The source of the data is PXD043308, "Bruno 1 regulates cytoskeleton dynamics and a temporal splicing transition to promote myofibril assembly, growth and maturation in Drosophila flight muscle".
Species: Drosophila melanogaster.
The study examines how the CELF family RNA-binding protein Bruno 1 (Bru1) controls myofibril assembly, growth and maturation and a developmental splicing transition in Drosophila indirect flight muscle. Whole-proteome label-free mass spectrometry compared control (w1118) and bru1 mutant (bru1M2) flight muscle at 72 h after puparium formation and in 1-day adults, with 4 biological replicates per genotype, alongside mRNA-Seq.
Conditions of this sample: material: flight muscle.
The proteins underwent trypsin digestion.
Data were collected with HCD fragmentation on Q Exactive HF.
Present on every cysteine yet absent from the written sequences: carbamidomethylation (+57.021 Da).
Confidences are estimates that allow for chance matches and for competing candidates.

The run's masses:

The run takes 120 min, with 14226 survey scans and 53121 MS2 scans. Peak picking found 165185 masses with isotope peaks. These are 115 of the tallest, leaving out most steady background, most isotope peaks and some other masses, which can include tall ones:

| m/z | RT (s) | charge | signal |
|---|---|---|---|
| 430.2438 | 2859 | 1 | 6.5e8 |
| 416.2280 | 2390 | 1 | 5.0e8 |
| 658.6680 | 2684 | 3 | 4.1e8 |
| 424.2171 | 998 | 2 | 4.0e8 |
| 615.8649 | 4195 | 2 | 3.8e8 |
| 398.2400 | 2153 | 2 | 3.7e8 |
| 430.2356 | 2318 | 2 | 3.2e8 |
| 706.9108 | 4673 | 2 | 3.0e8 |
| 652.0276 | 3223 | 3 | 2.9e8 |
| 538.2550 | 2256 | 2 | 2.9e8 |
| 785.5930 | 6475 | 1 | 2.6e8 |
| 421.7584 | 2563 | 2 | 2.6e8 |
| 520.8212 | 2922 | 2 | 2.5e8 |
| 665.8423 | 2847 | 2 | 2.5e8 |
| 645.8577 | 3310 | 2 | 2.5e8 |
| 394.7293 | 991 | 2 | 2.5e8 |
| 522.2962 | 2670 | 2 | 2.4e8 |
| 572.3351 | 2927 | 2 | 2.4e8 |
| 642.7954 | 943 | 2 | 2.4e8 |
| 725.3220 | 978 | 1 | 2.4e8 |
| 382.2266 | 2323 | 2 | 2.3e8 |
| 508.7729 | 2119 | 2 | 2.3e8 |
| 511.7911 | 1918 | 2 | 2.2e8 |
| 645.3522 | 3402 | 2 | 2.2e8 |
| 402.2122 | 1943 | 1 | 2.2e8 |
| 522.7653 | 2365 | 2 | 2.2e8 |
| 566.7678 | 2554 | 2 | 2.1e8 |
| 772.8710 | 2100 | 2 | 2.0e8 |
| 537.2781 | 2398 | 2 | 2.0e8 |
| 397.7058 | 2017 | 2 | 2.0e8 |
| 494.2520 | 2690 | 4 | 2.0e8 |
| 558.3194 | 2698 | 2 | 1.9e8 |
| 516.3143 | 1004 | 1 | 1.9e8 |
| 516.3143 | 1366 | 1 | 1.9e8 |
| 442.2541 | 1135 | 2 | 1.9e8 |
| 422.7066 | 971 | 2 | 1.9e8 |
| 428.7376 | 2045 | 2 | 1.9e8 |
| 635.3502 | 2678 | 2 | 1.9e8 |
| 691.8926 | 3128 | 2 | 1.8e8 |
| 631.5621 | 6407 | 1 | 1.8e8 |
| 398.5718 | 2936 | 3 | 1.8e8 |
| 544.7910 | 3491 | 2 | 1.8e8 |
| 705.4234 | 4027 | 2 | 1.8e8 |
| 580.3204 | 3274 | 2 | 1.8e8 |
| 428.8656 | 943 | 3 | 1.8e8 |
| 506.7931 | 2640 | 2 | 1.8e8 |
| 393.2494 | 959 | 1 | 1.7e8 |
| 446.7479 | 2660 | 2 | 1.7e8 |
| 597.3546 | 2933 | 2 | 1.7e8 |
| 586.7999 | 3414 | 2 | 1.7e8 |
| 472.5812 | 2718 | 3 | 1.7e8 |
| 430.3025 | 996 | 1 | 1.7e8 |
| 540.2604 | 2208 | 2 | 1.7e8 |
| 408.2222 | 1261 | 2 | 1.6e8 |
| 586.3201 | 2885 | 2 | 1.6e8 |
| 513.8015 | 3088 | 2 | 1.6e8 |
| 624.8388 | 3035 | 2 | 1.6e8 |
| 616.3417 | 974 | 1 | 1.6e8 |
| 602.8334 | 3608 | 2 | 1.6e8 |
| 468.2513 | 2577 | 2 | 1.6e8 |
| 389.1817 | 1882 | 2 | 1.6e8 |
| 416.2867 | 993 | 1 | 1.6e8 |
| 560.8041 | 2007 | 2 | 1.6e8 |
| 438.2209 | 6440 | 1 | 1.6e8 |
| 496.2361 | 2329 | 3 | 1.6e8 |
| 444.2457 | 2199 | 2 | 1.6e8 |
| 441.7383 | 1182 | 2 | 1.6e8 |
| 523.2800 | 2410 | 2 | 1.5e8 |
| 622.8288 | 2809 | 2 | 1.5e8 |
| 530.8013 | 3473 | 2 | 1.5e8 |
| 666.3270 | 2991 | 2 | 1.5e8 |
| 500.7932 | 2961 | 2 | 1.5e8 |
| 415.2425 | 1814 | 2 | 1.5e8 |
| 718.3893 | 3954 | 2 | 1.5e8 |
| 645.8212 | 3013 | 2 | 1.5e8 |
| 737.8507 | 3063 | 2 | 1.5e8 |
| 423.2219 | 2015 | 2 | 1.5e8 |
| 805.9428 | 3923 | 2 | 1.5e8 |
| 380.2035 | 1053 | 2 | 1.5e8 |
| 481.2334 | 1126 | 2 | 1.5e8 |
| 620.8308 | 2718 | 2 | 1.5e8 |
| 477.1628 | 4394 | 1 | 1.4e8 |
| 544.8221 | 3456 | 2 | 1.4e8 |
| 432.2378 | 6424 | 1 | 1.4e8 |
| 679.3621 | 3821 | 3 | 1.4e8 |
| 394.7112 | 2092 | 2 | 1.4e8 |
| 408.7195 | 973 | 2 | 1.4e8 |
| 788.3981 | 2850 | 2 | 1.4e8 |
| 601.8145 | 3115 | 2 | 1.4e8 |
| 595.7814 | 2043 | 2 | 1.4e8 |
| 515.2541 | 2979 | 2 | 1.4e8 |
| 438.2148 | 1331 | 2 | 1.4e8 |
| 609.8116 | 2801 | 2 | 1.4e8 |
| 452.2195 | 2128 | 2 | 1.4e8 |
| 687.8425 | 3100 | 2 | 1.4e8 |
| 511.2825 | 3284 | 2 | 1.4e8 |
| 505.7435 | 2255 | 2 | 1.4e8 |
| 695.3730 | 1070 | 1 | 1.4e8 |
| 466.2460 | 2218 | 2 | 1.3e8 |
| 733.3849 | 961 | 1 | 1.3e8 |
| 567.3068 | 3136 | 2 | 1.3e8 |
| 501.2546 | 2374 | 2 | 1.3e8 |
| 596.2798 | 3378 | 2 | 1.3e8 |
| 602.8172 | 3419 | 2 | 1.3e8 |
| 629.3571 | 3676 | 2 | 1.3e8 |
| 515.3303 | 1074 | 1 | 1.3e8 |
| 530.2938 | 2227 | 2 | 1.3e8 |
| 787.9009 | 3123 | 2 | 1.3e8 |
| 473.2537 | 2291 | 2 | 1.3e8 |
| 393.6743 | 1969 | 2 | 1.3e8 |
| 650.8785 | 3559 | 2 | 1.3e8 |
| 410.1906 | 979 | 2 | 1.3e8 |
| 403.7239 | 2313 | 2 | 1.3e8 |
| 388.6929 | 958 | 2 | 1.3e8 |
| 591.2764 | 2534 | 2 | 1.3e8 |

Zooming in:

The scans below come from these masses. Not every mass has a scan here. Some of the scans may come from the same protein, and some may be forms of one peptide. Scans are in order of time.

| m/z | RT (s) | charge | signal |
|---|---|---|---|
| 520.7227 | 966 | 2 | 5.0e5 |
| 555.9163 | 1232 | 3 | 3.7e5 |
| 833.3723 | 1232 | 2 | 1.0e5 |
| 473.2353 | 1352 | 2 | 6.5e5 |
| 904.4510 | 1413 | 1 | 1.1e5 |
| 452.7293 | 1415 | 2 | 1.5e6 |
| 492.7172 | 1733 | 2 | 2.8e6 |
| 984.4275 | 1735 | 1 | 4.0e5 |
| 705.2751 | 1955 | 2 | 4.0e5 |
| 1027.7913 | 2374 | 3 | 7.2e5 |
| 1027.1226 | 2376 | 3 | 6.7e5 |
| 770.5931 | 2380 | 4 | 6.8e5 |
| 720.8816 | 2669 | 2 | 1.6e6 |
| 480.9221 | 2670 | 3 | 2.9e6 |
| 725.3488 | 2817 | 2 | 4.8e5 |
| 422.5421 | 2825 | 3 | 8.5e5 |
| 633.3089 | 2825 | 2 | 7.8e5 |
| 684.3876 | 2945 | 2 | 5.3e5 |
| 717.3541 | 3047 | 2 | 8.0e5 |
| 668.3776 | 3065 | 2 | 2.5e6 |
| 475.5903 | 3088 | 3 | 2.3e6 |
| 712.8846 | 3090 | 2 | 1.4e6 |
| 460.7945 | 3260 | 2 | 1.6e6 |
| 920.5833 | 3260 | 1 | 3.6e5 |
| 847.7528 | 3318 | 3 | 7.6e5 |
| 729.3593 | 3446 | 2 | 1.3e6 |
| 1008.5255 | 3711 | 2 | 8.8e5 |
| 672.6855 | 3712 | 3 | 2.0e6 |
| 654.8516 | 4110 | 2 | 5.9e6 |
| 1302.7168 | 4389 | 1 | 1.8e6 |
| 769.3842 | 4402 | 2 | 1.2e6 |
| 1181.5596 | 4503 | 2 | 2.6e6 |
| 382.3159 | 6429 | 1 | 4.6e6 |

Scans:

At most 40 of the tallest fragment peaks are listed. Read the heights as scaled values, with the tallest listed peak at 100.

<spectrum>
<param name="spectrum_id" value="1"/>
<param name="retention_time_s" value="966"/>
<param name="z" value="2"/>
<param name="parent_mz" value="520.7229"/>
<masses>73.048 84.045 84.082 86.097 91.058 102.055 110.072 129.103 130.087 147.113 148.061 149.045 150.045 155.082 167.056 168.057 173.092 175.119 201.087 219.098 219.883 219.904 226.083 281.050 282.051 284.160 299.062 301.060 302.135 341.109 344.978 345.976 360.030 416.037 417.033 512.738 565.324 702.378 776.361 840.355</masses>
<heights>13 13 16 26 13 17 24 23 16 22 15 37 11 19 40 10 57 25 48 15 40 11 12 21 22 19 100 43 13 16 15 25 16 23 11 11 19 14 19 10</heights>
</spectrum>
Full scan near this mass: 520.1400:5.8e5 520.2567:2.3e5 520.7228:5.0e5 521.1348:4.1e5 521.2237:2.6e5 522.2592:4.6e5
Possible peptides:
#1 AEAEQM(+15.99)AM(+15.99)K, probability 90%
Source protein: Flotillin-1 (Flo1, O61491)
Marked peaks: imm(E-H2O) = 84.05; imm(K-NH3) = 84.08; imm(E) = 102.06; y1-H2O+ = 129.10; y1-NH3+ = 130.09; y1+ = 147.11; a2+ = 173.09; b2+ = 201.09; y7-CH4SO+ = 776.36; y7+ = 840.36

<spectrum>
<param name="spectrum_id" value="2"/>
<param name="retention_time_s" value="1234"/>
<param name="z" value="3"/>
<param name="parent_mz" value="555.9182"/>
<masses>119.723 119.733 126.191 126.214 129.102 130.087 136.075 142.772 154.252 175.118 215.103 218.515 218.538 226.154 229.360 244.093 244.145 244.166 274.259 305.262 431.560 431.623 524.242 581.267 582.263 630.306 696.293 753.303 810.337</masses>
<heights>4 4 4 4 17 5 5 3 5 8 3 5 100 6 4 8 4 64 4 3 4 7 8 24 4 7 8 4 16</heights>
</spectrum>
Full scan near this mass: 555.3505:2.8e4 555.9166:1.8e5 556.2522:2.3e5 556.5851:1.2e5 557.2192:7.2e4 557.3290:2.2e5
Possible peptides:
#1 KKEDEPEGGDGGYER, probability 99%
Source protein: Stretchin-Mlck, isoform R (Strn-Mlck, A1ZA73)
Marked peaks: b2++ = 129.10; imm(Y) = 136.08; y1+ = 175.12; int. EGG = 244.09; y4+ = 524.24; y5+ = 581.27; b5+ = 630.31; y6+ = 696.29; y7+ = 753.30; y8+ = 810.34

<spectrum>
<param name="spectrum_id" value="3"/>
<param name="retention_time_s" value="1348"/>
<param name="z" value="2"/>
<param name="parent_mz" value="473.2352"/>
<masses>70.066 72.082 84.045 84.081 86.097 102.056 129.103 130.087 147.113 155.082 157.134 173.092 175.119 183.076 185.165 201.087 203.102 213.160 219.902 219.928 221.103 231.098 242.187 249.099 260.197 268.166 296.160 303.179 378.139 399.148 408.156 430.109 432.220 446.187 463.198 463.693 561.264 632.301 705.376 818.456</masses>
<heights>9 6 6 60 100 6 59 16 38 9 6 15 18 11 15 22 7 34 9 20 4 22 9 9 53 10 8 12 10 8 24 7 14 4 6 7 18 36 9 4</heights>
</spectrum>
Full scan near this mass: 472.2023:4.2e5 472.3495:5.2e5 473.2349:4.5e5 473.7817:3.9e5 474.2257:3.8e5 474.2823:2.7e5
Possible peptides:
#1 EAIAEEQR, probability 99%
Source protein: Flotillin-1 (Flo1, O61491)
Marked peaks: imm(E-H2O) = 84.05; imm(L/I) = 86.10; a1+ = 102.06; a2+ = 173.09; y1+ = 175.12; b2-H2O+ = 183.08; b2+ = 201.09; b3-H2O+ = 296.16; y2+ = 303.18; y3+ = 432.22; y4+ = 561.26; y5+ = 632.30

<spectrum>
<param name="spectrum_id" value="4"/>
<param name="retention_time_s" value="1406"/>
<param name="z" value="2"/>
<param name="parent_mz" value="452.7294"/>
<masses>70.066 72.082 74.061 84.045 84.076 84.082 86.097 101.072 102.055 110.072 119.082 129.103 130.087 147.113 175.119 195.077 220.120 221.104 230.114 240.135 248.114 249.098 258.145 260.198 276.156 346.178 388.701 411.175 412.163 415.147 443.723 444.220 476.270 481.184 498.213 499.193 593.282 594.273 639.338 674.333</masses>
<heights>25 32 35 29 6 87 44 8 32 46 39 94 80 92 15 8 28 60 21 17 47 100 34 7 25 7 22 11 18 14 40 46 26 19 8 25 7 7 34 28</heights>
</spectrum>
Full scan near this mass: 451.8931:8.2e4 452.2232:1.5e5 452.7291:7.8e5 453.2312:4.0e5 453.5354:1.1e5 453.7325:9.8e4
Possible peptides:
#1 QHYSLEK, probability 99%
Source protein: Stretchin-Mlck, isoform R (Strn-Mlck, A1ZA73)
Marked peaks: imm(E-H2O) = 84.05; imm(K-NH3) = 84.08; imm(L/I) = 86.10; a1+ = 101.07; imm(E) = 102.06; imm(H) = 110.07; y1-H2O+ = 129.10; y1-NH3+ = 130.09; y1+ = 147.11; b2-H2O+ = 248.11; b2-NH3+ = 249.10; y2-H2O+ = 258.15; y2+ = 276.16; y6++ = 388.70; b3-H2O+ = 411.18; b3-NH3+ = 412.16; prec-H2O++ = 443.72; prec-NH3++ = 444.22; y4+ = 476.27; b4-H2O+ = 498.21; b4-NH3+ = 499.19; y5+ = 639.34

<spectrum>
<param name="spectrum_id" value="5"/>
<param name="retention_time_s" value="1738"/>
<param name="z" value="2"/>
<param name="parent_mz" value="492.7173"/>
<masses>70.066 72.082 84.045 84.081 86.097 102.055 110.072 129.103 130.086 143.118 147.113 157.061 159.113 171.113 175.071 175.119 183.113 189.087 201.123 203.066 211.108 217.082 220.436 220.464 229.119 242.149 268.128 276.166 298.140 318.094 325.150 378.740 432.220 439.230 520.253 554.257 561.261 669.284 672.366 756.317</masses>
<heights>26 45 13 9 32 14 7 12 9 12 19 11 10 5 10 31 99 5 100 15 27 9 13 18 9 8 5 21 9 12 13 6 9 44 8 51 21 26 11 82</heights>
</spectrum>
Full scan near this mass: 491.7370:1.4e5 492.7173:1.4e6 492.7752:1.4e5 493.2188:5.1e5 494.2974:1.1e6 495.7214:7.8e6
Possible peptides:
#1 EVSDDYTR, probability 99%
Source protein: Stretchin-Mlck, isoform R (Strn-Mlck, A1ZA73)
Marked peaks: imm(V) = 72.08; imm(E-H2O) = 84.05; a1+ = 102.06; int. SD-CO = 175.07; y1+ = 175.12; a2+ = 201.12; int. SD = 203.07; b2-H2O+ = 211.11; b2+ = 229.12; y2+ = 276.17; b3-H2O+ = 298.14; int. SDD = 318.09; y3+ = 439.23; y4+ = 554.26; y5+ = 669.28; y6+ = 756.32

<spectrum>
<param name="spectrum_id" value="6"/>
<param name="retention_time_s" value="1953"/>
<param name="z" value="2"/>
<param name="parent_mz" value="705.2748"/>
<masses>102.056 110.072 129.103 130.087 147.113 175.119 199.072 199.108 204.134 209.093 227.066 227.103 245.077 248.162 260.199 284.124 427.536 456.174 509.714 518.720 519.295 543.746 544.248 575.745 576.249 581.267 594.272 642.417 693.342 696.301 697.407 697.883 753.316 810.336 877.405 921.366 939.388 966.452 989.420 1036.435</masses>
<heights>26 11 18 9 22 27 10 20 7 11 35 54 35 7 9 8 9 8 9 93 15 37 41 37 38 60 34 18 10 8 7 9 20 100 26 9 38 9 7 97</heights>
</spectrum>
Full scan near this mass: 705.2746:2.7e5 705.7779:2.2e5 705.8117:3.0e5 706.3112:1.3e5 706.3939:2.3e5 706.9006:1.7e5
Relative to scan 2, this peptide measures about 256.20 Da lighter. The peaks in common include scan 2's y1+, y5+, y6+, y7+ and y8+.
Possible peptides:
#1 EDEPEGGDGGYER, probability 99%
Source protein: Stretchin-Mlck, isoform R (Strn-Mlck, A1ZA73)
Marked peaks: a1+ = 102.06; y1+ = 175.12; int. EP-CO = 199.11; int. EP-H2O = 209.09; b2-H2O+ = 227.07; int. EP = 227.10; b2+ = 245.08; int. PEG = 284.12; int. PEGGD = 456.17; y10-H2O++ = 509.71; y10++ = 518.72; y5+ = 581.27; y6+ = 696.30; y7+ = 753.32; y8+ = 810.34; y9-H2O+ = 921.37; y9+ = 939.39; y10+ = 1036.44

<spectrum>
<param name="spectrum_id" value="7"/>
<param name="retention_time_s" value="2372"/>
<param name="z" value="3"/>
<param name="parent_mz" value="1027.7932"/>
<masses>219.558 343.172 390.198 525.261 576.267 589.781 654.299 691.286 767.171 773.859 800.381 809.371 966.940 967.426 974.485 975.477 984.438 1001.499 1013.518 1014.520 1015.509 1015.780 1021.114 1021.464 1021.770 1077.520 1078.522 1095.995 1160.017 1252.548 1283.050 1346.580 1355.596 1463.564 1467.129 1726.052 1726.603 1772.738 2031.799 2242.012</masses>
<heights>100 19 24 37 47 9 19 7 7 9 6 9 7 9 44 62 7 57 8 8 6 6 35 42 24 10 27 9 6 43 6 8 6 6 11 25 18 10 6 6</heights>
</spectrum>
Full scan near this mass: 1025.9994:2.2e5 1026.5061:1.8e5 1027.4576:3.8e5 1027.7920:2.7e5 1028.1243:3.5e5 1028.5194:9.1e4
Possible peptides:
#1 EGRPPRPSGDEEPAAAGEEGAEGAADGEGGEK isolated at M+2, probability 90%
Source protein: Stretchin-Mlck, isoform R (Strn-Mlck, A1ZA73)
Marked peaks: b3+ = 343.17; y4+ = 390.20; b10++ = 525.26; y6+ = 576.27; b11++ = 589.78; b12++ = 654.30; y7+ = 691.29; b15++ = 773.86; b16-H2O++ = 800.38; b16++ = 809.37; b19++ = 966.94; prec-H2O+++ = 1021.11; prec-NH3+++ = 1021.46; b26++ = 1252.55; b31++ = 1467.13; y20+ = 1772.74

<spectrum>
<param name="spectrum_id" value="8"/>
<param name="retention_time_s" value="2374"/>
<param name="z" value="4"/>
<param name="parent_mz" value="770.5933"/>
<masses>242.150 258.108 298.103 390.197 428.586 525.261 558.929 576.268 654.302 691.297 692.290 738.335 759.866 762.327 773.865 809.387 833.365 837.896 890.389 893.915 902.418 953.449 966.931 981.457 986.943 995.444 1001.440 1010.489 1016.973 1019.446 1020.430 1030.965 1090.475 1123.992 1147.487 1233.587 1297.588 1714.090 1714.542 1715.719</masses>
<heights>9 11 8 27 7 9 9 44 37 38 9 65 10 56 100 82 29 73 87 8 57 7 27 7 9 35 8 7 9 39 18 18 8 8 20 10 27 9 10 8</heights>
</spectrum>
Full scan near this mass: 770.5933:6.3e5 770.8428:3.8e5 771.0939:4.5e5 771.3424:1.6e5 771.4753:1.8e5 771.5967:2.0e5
Possible peptides:
#1 EGRPPRPSGDEEPAAAGEEGAEGAADGEGGEK, probability 99%
Source protein: Stretchin-Mlck, isoform R (Strn-Mlck, A1ZA73)
Marked peaks: int. AGE = 258.11; y4+ = 390.20; b10++ = 525.26; b17+++ = 558.93; y6+ = 576.27; b12++ = 654.30; y7+ = 691.30; b14++ = 738.34; y8+ = 762.33; b15++ = 773.87; b16++ = 809.39; y9+ = 833.37; b17++ = 837.90; y10+ = 890.39; b18-NH3++ = 893.92; b18++ = 902.42; b19++ = 966.93; b20-NH3++ = 986.94; b20++ = 995.44; y11+ = 1019.45; b21++ = 1030.97; y12+ = 1090.48; b23++ = 1123.99; y13+ = 1147.49

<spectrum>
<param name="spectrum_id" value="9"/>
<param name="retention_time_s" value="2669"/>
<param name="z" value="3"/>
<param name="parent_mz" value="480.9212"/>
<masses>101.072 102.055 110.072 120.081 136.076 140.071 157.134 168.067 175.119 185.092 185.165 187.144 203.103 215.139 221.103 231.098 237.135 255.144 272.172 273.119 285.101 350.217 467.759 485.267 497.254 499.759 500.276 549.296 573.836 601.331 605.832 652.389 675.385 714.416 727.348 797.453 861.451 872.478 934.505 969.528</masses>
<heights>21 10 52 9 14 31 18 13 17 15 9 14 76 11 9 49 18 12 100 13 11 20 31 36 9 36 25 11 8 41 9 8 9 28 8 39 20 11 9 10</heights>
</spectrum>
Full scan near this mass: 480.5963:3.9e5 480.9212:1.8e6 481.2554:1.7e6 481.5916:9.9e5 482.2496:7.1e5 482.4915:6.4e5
Possible peptides:
#1 TEIVHM(+15.99)ITVEPR, probability 99%
Source protein: Stretchin-Mlck, isoform R (Strn-Mlck, A1ZA73)
Marked peaks: imm(E) = 102.06; imm(H) = 110.07; y1+ = 175.12; int. IT-CO = 187.14; a2+ = 203.10; int. IT = 215.14; b2+ = 231.10; int. VH = 237.14; y2-NH3+ = 255.14; y2+ = 272.17; int. HM(+15.99) = 285.10; int. IVH = 350.22; y8-CH4SO++ = 467.76; int. IVHM(+15.99) = 497.25; y8++ = 499.76; y9++ = 549.30; y10-CH4SO++ = 573.84; y5+ = 601.33; y10++ = 605.83; y6+ = 714.42; b6+ = 727.35; y7-CH4SO+ = 797.45; y7+ = 861.45; y8-CH4SO+ = 934.51
Likely co-fragmented peptide: SGQVVPGYGHAVLR, 3+, precursor 480.60. Ions: b3+ = 273.12; y6+ = 652.39; y8+ = 872.48; y9+ = 969.53

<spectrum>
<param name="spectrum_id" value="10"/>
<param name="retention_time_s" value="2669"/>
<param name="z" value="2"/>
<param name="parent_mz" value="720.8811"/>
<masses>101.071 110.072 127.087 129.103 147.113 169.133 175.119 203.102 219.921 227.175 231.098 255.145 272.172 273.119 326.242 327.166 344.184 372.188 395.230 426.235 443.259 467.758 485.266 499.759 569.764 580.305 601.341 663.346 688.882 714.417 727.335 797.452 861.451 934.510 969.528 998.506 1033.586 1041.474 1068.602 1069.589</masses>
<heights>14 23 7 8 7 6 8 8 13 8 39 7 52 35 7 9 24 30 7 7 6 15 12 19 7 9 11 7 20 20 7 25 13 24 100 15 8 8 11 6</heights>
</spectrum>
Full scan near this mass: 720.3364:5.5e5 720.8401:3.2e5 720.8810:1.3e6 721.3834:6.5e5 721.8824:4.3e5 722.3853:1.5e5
Same neutral mass as scan 9, in a different charge state and at about the same time. Recurring here: scan 9's b2+, b6+, y1+, y2+, y5+, y6+, y7+ and y8++.
Possible peptides:
#1 TEIVHM(+15.99)ITVEPR, probability 99%
Source protein: Stretchin-Mlck, isoform R (Strn-Mlck, A1ZA73)
Marked peaks: imm(H) = 110.07; y1+ = 175.12; a2+ = 203.10; b2+ = 231.10; y2-NH3+ = 255.15; y2+ = 272.17; b3+ = 344.18; b4+ = 443.26; y8-CH4SO++ = 467.76; y8++ = 499.76; b5+ = 580.31; y5+ = 601.34; b6-CH4SO+ = 663.35; prec-CH4SO++ = 688.88; y6+ = 714.42; b6+ = 727.34; y7-CH4SO+ = 797.45; y7+ = 861.45; y8-CH4SO+ = 934.51; y8+ = 998.51; y9-CH4SO+ = 1033.59
Likely co-fragmented peptide: SGQVVPGYGHAVLR, 2+, precursor 720.39. Ions: b3+ = 273.12; b4+ = 372.19; y9+ = 969.53; y10+ = 1068.60

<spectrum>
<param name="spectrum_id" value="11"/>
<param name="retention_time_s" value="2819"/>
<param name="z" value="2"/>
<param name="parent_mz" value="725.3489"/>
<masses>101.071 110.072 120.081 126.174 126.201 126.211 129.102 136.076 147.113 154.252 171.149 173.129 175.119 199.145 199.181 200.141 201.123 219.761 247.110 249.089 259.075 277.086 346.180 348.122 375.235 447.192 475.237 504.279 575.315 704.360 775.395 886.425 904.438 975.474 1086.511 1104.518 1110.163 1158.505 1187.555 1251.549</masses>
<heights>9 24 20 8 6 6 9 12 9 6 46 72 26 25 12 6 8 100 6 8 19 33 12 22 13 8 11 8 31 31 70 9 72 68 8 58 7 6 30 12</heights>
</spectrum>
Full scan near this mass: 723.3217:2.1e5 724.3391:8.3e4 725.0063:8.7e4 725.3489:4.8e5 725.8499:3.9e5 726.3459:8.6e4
Possible peptides:
#1 VVM(+15.99)EAEAEAESIR, probability 99%
Source protein: Flotillin-1 (Flo1, O61491)
Marked peaks: a2+ = 171.15; int. SI-CO = 173.13; y1+ = 175.12; b2+ = 199.15; int. SI = 201.12; int. VM(+15.99) = 247.11; int. M(+15.99)E-CO = 249.09; int. M(+15.99)E-H2O = 259.08; int. M(+15.99)E = 277.09; b3+ = 346.18; int. M(+15.99)EA = 348.12; y3+ = 375.24; int. VM(+15.99)EA = 447.19; y4+ = 504.28; y5+ = 575.32; y6+ = 704.36; y7+ = 775.40; y8-H2O+ = 886.43; y8+ = 904.44; y9+ = 975.47; y10-H2O+ = 1086.51; y10+ = 1104.52; y11-CH4SO+ = 1187.56; y11+ = 1251.55

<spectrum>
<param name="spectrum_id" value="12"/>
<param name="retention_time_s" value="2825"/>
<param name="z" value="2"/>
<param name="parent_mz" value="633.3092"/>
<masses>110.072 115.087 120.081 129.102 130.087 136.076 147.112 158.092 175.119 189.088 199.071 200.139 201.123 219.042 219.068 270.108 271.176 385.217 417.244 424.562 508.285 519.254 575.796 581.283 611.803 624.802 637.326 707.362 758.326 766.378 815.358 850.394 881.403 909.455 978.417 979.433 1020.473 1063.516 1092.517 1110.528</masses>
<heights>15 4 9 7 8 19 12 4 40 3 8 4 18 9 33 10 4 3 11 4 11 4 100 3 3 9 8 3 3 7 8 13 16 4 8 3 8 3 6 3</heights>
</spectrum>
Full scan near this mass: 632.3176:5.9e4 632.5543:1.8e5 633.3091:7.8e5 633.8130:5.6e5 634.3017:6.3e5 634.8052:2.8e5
Possible peptides:
#1 DLRDEEGYLR, probability 99%
Source protein: Flotillin-1 (Flo1, O61491)
Marked peaks: imm(Y) = 136.08; y1-NH3+ = 158.09; y1+ = 175.12; a2+ = 201.12; y2-NH3+ = 271.18; b3+ = 385.22; y4+ = 508.29; y8++ = 519.25; y9++ = 575.80; prec-NH3++ = 624.80; y5+ = 637.33; b6+ = 758.33; y6+ = 766.38; b7+ = 815.36; y7+ = 881.40; b8+ = 978.42; y8-NH3+ = 1020.47

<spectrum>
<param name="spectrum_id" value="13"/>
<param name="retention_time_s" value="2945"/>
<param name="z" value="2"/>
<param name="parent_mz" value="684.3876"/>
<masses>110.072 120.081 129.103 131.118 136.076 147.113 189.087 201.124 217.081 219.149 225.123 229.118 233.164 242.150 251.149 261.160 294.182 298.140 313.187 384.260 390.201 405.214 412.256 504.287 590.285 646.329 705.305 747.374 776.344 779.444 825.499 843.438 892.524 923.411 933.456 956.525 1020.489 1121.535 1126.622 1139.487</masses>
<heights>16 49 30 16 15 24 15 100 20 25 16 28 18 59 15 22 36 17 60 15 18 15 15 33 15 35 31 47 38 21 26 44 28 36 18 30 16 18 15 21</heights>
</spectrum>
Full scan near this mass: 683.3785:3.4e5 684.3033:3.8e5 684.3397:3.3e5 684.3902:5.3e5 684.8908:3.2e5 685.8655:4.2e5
Possible peptides:
#1 LQAVIGGPQPM(+15.99)IK, probability 99%
Source protein: Stretchin-Mlck, isoform R (Strn-Mlck, A1ZA73)
Marked peaks: y1-H2O+ = 129.10; y1+ = 147.11; b2-NH3+ = 225.12; b2+ = 242.15; b3+ = 313.19; a4+ = 384.26; b4+ = 412.26; y4+ = 504.29; y8-CH4SO+ = 779.44; y8+ = 843.44; y9-CH4SO+ = 892.52; y9+ = 956.53; y11+ = 1126.62
Likely co-fragmented peptide: DLSEFADEDQAK, 2+, precursor 684.30. Ions: b2+ = 229.12; y6+ = 705.31; y7+ = 776.34; y8+ = 923.41; y10+ = 1139.49

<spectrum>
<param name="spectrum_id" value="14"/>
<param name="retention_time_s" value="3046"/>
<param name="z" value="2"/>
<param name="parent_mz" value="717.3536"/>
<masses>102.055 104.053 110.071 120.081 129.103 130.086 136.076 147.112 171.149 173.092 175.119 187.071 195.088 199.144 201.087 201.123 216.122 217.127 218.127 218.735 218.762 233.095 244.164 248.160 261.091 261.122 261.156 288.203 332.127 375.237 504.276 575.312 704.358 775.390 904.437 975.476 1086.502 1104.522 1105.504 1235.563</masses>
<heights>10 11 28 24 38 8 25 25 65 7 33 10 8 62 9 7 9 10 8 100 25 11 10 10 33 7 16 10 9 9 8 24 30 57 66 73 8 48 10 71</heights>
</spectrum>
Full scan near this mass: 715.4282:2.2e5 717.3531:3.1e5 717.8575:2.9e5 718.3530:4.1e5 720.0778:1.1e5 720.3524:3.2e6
Against scan 11, this peptide measures about 15.99 Da lighter. Shared peaks include scan 11's y3+, y4+, y5+, y6+, y7+, y8+, y9+ and y10+. Moved by the same mass: that scan's y11+ to 1235.56.
Possible peptides:
#1 VVMEAEAEAESIR, probability 99%
Source protein: Flotillin-1 (Flo1, O61491)
Marked peaks: imm(E) = 102.06; imm(M) = 104.05; a2+ = 171.15; int. EA-CO = 173.09; y1+ = 175.12; b2+ = 199.14; int. EA = 201.09; int. SI = 201.12; int. ME-CO = 233.10; int. ME = 261.09; y2+ = 288.20; int. MEA = 332.13; y3+ = 375.24; y4+ = 504.28; y5+ = 575.31; y6+ = 704.36; y7+ = 775.39; y8+ = 904.44; y9+ = 975.48; y10-H2O+ = 1086.50; y10+ = 1104.52; y11+ = 1235.56

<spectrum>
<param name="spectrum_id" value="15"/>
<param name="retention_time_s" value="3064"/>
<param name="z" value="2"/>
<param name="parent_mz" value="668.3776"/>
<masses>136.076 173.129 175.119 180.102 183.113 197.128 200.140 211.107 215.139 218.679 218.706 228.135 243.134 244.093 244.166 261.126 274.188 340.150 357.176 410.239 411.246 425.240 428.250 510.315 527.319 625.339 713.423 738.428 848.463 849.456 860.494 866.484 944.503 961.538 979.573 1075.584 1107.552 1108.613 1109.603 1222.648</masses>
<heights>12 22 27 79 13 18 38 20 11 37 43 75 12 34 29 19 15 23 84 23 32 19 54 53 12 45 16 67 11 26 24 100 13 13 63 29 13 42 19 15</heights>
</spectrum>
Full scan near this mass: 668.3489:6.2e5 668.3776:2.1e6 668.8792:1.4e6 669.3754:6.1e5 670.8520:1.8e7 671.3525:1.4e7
Possible peptides:
#1 INELQLDVHVR, probability 90%
Source protein: Stretchin-Mlck, isoform R (Strn-Mlck, A1ZA73)
Marked peaks: y1+ = 175.12; a2+ = 200.14; b2-NH3+ = 211.11; int. EL-CO = 215.14; b2+ = 228.14; int. EL = 243.13; int. NE = 244.09; y2+ = 274.19; b3-NH3+ = 340.15; b3+ = 357.18; y3+ = 411.25; y4+ = 510.32; y5+ = 625.34; y6+ = 738.43; y7-NH3+ = 849.46; y7+ = 866.48; y8+ = 979.57; y9+ = 1108.61; y10+ = 1222.65
Likely co-fragmented peptide: IM(+15.99)NTFSVVPSPK, 2+, precursor 668.35. Ions: y2+ = 244.17; b2+ = 261.13; y4+ = 428.25; y5+ = 527.32; y7+ = 713.42; y8+ = 860.49; y9+ = 961.54; y10+ = 1075.58

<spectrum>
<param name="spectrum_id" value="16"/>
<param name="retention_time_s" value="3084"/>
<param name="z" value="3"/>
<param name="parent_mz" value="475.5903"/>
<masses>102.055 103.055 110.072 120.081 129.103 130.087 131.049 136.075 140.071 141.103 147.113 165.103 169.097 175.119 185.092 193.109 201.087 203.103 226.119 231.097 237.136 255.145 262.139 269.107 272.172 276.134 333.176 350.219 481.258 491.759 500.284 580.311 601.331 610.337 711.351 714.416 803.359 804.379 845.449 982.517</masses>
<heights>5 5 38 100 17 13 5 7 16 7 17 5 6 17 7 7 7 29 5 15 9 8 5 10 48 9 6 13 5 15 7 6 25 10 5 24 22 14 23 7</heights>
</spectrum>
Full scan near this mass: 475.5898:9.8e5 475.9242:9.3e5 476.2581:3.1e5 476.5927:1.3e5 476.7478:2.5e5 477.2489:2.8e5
Compared with scan 9, this peptide measures about 15.99 Da lighter. Recurring here: that scan's b2+, y1+, y2+, y5+ and y6+. Moved by the same mass, divided by the ion's charge: scan 9's b6+ to 711.35, y7+ to 845.45, y8++ to 491.76.
Possible peptides:
#1 TEIVHMITVEPR, probability 99%
Source protein: Stretchin-Mlck, isoform R (Strn-Mlck, A1ZA73)
Marked peaks: imm(E) = 102.06; imm(H) = 110.07; y1+ = 175.12; a2+ = 203.10; b2+ = 231.10; int. VH = 237.14; y2-NH3+ = 255.15; int. HM = 269.11; y2+ = 272.17; int. IVH = 350.22; int. IVHM = 481.26; y8++ = 491.76; y4+ = 500.28; b5+ = 580.31; y5+ = 601.33; b6+ = 711.35; y6+ = 714.42; y7+ = 845.45; y8+ = 982.52

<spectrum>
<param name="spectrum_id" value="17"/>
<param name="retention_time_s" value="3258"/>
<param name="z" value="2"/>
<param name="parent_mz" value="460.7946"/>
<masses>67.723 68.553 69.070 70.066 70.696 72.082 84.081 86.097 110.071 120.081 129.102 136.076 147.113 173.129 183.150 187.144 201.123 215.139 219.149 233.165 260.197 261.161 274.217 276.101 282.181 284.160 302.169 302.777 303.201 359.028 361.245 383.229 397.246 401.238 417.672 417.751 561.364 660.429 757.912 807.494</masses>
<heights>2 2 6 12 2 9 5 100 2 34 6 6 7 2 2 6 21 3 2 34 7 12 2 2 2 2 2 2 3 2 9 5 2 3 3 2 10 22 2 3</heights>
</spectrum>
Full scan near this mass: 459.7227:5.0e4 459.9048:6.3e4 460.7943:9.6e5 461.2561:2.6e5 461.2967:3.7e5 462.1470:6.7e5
Possible peptides:
#1 IFVTVTIK, probability 99%
Source protein: Stretchin-Mlck, isoform R (Strn-Mlck, A1ZA73)
Marked peaks: imm(V) = 72.08; imm(K-NH3) = 84.08; imm(L/I) = 86.10; imm(F) = 120.08; y1-H2O+ = 129.10; y1+ = 147.11; int. VT-CO = 173.13; int. TI-CO = 187.14; int. VT = 201.12; int. TI = 215.14; a2+ = 233.17; y2+ = 260.20; b2+ = 261.16; int. TVT-H2O = 284.16; int. TVT = 302.17; y3+ = 361.25; int. VTVT = 401.24; y5+ = 561.36; y6+ = 660.43; y7+ = 807.49

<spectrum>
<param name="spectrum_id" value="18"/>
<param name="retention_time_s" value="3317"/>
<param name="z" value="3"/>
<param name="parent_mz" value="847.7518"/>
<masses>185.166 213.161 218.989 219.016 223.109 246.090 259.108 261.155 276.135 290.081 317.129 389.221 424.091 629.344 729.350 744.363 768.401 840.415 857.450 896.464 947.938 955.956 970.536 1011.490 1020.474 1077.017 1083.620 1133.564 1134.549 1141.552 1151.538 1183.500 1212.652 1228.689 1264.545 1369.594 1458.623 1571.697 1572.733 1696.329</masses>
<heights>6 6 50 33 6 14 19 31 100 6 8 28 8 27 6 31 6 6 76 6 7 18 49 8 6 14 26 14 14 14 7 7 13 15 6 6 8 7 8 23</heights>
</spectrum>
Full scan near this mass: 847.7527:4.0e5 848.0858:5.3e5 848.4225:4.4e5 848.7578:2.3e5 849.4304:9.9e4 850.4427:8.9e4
Possible peptides:
#1 FQIIEHQDGTCELIIDRPDNK, probability 99%
Source protein: Stretchin-Mlck, isoform R (Strn-Mlck, A1ZA73)
Marked peaks: b2-NH3+ = 259.11; y2+ = 261.16; b2+ = 276.14; int. CE = 290.08; b3+ = 389.22; y5+ = 629.34; y6+ = 744.36; b6+ = 768.40; y7-NH3+ = 840.42; y7+ = 857.45; b7+ = 896.46; b16-H2O++ = 947.94; y16++ = 955.96; y8+ = 970.54; b8+ = 1011.49; y17++ = 1020.47; y18++ = 1077.02; y9+ = 1083.62; y19++ = 1133.56; b10-H2O+ = 1151.54; y10+ = 1212.65; b12+ = 1458.62; b13+ = 1571.70

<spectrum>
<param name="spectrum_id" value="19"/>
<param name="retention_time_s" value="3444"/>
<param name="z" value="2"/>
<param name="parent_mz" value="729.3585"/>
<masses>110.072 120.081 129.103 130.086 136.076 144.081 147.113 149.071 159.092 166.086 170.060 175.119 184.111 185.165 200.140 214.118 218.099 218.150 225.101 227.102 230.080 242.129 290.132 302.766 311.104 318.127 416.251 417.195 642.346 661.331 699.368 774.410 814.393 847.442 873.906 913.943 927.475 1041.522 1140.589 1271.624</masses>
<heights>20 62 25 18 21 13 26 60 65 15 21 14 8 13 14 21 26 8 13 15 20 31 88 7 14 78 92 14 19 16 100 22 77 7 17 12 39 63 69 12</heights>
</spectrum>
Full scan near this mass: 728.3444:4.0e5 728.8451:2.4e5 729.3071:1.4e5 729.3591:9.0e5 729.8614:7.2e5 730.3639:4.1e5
Possible peptides:
#1 WMVNIDGPEPTAK, probability 99%
Source protein: Stretchin-Mlck, isoform R (Strn-Mlck, A1ZA73)
Marked peaks: y1-H2O+ = 129.10; y1-NH3+ = 130.09; y1+ = 147.11; imm(W) = 159.09; y2-H2O+ = 200.14; int. VN = 214.12; y2+ = 218.15; int. PE = 227.10; a2+ = 290.13; b2+ = 318.13; y4+ = 416.25; b3+ = 417.20; y6+ = 642.35; y7+ = 699.37; y8+ = 814.39; y9+ = 927.48; y10+ = 1041.52; y11+ = 1140.59; y12+ = 1271.62

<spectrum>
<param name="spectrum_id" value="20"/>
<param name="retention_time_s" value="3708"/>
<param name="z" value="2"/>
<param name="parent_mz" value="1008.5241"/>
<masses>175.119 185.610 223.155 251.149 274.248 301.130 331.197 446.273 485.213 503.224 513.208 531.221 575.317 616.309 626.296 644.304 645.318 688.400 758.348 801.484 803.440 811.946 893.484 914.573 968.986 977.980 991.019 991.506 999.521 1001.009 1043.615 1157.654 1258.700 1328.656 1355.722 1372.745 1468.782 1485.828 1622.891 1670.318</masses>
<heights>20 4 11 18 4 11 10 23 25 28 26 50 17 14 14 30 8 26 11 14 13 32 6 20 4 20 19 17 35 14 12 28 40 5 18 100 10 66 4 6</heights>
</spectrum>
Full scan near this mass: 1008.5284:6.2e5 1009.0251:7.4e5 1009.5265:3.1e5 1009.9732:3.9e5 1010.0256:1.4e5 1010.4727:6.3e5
Possible peptides:
#1 ETYHLNTNELILETAVR, probability 99%
Source protein: Stretchin-Mlck, isoform R (Strn-Mlck, A1ZA73)
Marked peaks: y1+ = 175.12; int. HL-CO = 223.16; int. HL = 251.15; int. YH = 301.13; y4+ = 446.27; a4+ = 503.22; b4-H2O+ = 513.21; b4+ = 531.22; y5+ = 575.32; a5+ = 616.31; b5-H2O+ = 626.30; b5+ = 644.30; y6+ = 688.40; b6+ = 758.35; y7+ = 801.48; y14-NH3++ = 803.44; y14++ = 811.95; y15++ = 893.48; y8+ = 914.57; prec-H2O++ = 999.52; y9+ = 1043.62; y10+ = 1157.65; y11+ = 1258.70; b11+ = 1328.66; y12-NH3+ = 1355.72; y12+ = 1372.75; y13+ = 1485.83; y14+ = 1622.89

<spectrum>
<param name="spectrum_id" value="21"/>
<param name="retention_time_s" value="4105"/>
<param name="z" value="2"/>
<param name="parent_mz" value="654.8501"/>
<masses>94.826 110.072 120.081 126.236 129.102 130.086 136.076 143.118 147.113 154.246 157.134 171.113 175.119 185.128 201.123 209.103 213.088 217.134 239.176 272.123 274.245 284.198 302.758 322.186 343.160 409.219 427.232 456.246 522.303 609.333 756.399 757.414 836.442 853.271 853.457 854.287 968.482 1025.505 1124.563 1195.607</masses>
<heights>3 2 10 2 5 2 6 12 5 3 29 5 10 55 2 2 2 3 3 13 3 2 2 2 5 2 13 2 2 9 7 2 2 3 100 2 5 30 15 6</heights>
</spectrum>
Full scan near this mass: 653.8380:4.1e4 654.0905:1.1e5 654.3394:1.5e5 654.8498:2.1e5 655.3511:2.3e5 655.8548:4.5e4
Possible peptides:
#1 IAVGDPFSLSFR, probability 99%
Source protein: Stretchin-Mlck, isoform R (Strn-Mlck, A1ZA73)
Marked peaks: imm(F) = 120.08; int. AV-CO = 143.12; a2+ = 157.13; int. AV = 171.11; y1+ = 175.12; b2+ = 185.13; int. SL = 201.12; int. DP = 213.09; int. VGD = 272.12; b3+ = 284.20; y2+ = 322.19; int. AVGD = 343.16; y3+ = 409.22; y7++ = 427.23; b5+ = 456.25; y4+ = 522.30; y5+ = 609.33; y6+ = 756.40; y7+ = 853.46; y8+ = 968.48; y9+ = 1025.51; y10+ = 1124.56; y11+ = 1195.61

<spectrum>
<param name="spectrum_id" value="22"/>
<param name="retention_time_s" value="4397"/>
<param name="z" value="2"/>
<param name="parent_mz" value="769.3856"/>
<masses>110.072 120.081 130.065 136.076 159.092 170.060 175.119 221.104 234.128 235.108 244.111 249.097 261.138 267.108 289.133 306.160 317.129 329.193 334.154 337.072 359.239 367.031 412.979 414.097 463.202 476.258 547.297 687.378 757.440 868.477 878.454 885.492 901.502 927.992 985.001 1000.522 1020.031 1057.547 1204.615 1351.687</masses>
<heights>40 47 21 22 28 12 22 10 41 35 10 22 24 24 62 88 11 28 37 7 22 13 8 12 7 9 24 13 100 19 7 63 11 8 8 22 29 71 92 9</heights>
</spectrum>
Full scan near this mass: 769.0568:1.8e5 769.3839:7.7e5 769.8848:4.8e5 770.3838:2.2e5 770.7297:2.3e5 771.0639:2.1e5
Possible peptides:
#1 WFFGDQPIAFGPR, probability 99%
Source protein: Stretchin-Mlck, isoform R (Strn-Mlck, A1ZA73)
Marked peaks: imm(F) = 120.08; imm(W) = 159.09; y1+ = 175.12; a2+ = 306.16; y3+ = 329.19; b2+ = 334.15; y4+ = 476.26; y5+ = 547.30; y7+ = 757.44; y8-NH3+ = 868.48; y8+ = 885.49; y9+ = 1000.52; y10+ = 1057.55; y11+ = 1204.62; y12+ = 1351.69

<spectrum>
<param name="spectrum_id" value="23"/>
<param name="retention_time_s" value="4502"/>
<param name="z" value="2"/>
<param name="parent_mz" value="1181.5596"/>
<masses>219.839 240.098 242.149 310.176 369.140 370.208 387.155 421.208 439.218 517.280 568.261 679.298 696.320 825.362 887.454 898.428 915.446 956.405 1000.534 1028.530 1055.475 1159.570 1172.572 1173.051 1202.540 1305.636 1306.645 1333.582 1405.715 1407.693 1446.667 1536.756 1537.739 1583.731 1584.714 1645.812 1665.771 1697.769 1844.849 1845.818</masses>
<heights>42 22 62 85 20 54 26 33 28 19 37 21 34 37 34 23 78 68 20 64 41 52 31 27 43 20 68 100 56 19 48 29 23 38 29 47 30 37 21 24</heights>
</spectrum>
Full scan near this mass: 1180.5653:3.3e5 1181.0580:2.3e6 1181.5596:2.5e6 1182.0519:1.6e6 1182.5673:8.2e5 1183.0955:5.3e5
Possible peptides: no reliable match

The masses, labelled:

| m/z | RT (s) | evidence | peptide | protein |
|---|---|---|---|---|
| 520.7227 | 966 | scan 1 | AEAEQM(+15.99)AM(+15.99)K | Flo1 |
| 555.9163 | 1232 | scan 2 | KKEDEPEGGDGGYER | Strn-Mlck |
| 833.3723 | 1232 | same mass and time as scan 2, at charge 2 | KKEDEPEGGDGGYER | Strn-Mlck |
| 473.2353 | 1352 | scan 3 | EAIAEEQR | Flo1 |
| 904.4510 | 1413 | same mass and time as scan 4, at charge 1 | QHYSLEK | Strn-Mlck |
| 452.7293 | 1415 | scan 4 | QHYSLEK | Strn-Mlck |
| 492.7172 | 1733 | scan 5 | EVSDDYTR | Strn-Mlck |
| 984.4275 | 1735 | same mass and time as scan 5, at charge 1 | EVSDDYTR | Strn-Mlck |
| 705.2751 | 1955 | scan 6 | EDEPEGGDGGYER | Strn-Mlck |
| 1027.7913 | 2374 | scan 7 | EGRPPRPSGDEEPAAAGEEGAEGAADGEGGEK isolated at M+2 | Strn-Mlck |
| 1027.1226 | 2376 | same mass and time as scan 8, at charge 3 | EGRPPRPSGDEEPAAAGEEGAEGAADGEGGEK | Strn-Mlck |
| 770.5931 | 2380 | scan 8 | EGRPPRPSGDEEPAAAGEEGAEGAADGEGGEK | Strn-Mlck |
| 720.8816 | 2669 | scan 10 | TEIVHM(+15.99)ITVEPR | Strn-Mlck |
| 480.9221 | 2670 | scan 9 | TEIVHM(+15.99)ITVEPR | Strn-Mlck |
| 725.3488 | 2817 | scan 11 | VVM(+15.99)EAEAEAESIR | Flo1 |
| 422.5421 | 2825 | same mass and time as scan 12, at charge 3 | DLRDEEGYLR | Flo1 |
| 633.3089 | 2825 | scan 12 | DLRDEEGYLR | Flo1 |
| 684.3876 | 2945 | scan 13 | LQAVIGGPQPM(+15.99)IK | Strn-Mlck |
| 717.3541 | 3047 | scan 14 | VVMEAEAEAESIR | Flo1 |
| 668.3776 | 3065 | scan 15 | INELQLDVHVR | Strn-Mlck |
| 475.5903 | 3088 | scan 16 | TEIVHMITVEPR | Strn-Mlck |
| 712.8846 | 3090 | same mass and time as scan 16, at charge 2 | TEIVHMITVEPR | Strn-Mlck |
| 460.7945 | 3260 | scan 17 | IFVTVTIK | Strn-Mlck |
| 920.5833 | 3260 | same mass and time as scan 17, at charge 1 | IFVTVTIK | Strn-Mlck |
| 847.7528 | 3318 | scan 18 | FQIIEHQDGTCELIIDRPDNK | Strn-Mlck |
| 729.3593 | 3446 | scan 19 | WMVNIDGPEPTAK | Strn-Mlck |
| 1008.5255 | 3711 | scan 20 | ETYHLNTNELILETAVR | Strn-Mlck |
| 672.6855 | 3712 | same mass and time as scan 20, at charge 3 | ETYHLNTNELILETAVR | Strn-Mlck |
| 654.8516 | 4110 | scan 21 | IAVGDPFSLSFR | Strn-Mlck |
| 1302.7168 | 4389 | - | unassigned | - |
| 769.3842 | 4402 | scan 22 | WFFGDQPIAFGPR | Strn-Mlck |
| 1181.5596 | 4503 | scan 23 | unassigned | - |
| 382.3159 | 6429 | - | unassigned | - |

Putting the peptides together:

- Scans 1, 3, 11, 12 and 14: 4 peptides of Flotillin-1 (Flo1, O61491). These scans cover residues 156-165, 194-201, 308-320 and 336-344 of its 426 residues.
- Scans 2, 4, 5, 6, 7, 8, 9, 10, 13, 15, 16, 17, 18, 19, 20, 21 and 22: 14 peptides of Stretchin-Mlck, isoform R (Strn-Mlck, A1ZA73). These scans cover residues 942-956, 988-1000, 1076-1092, 1114-1134, 1359-1369, 1427-1438, 1449-1480, 1528-1553, 1702-1708, 1832-1843, 1870-1877 and 1904-1911 of its 1918 residues.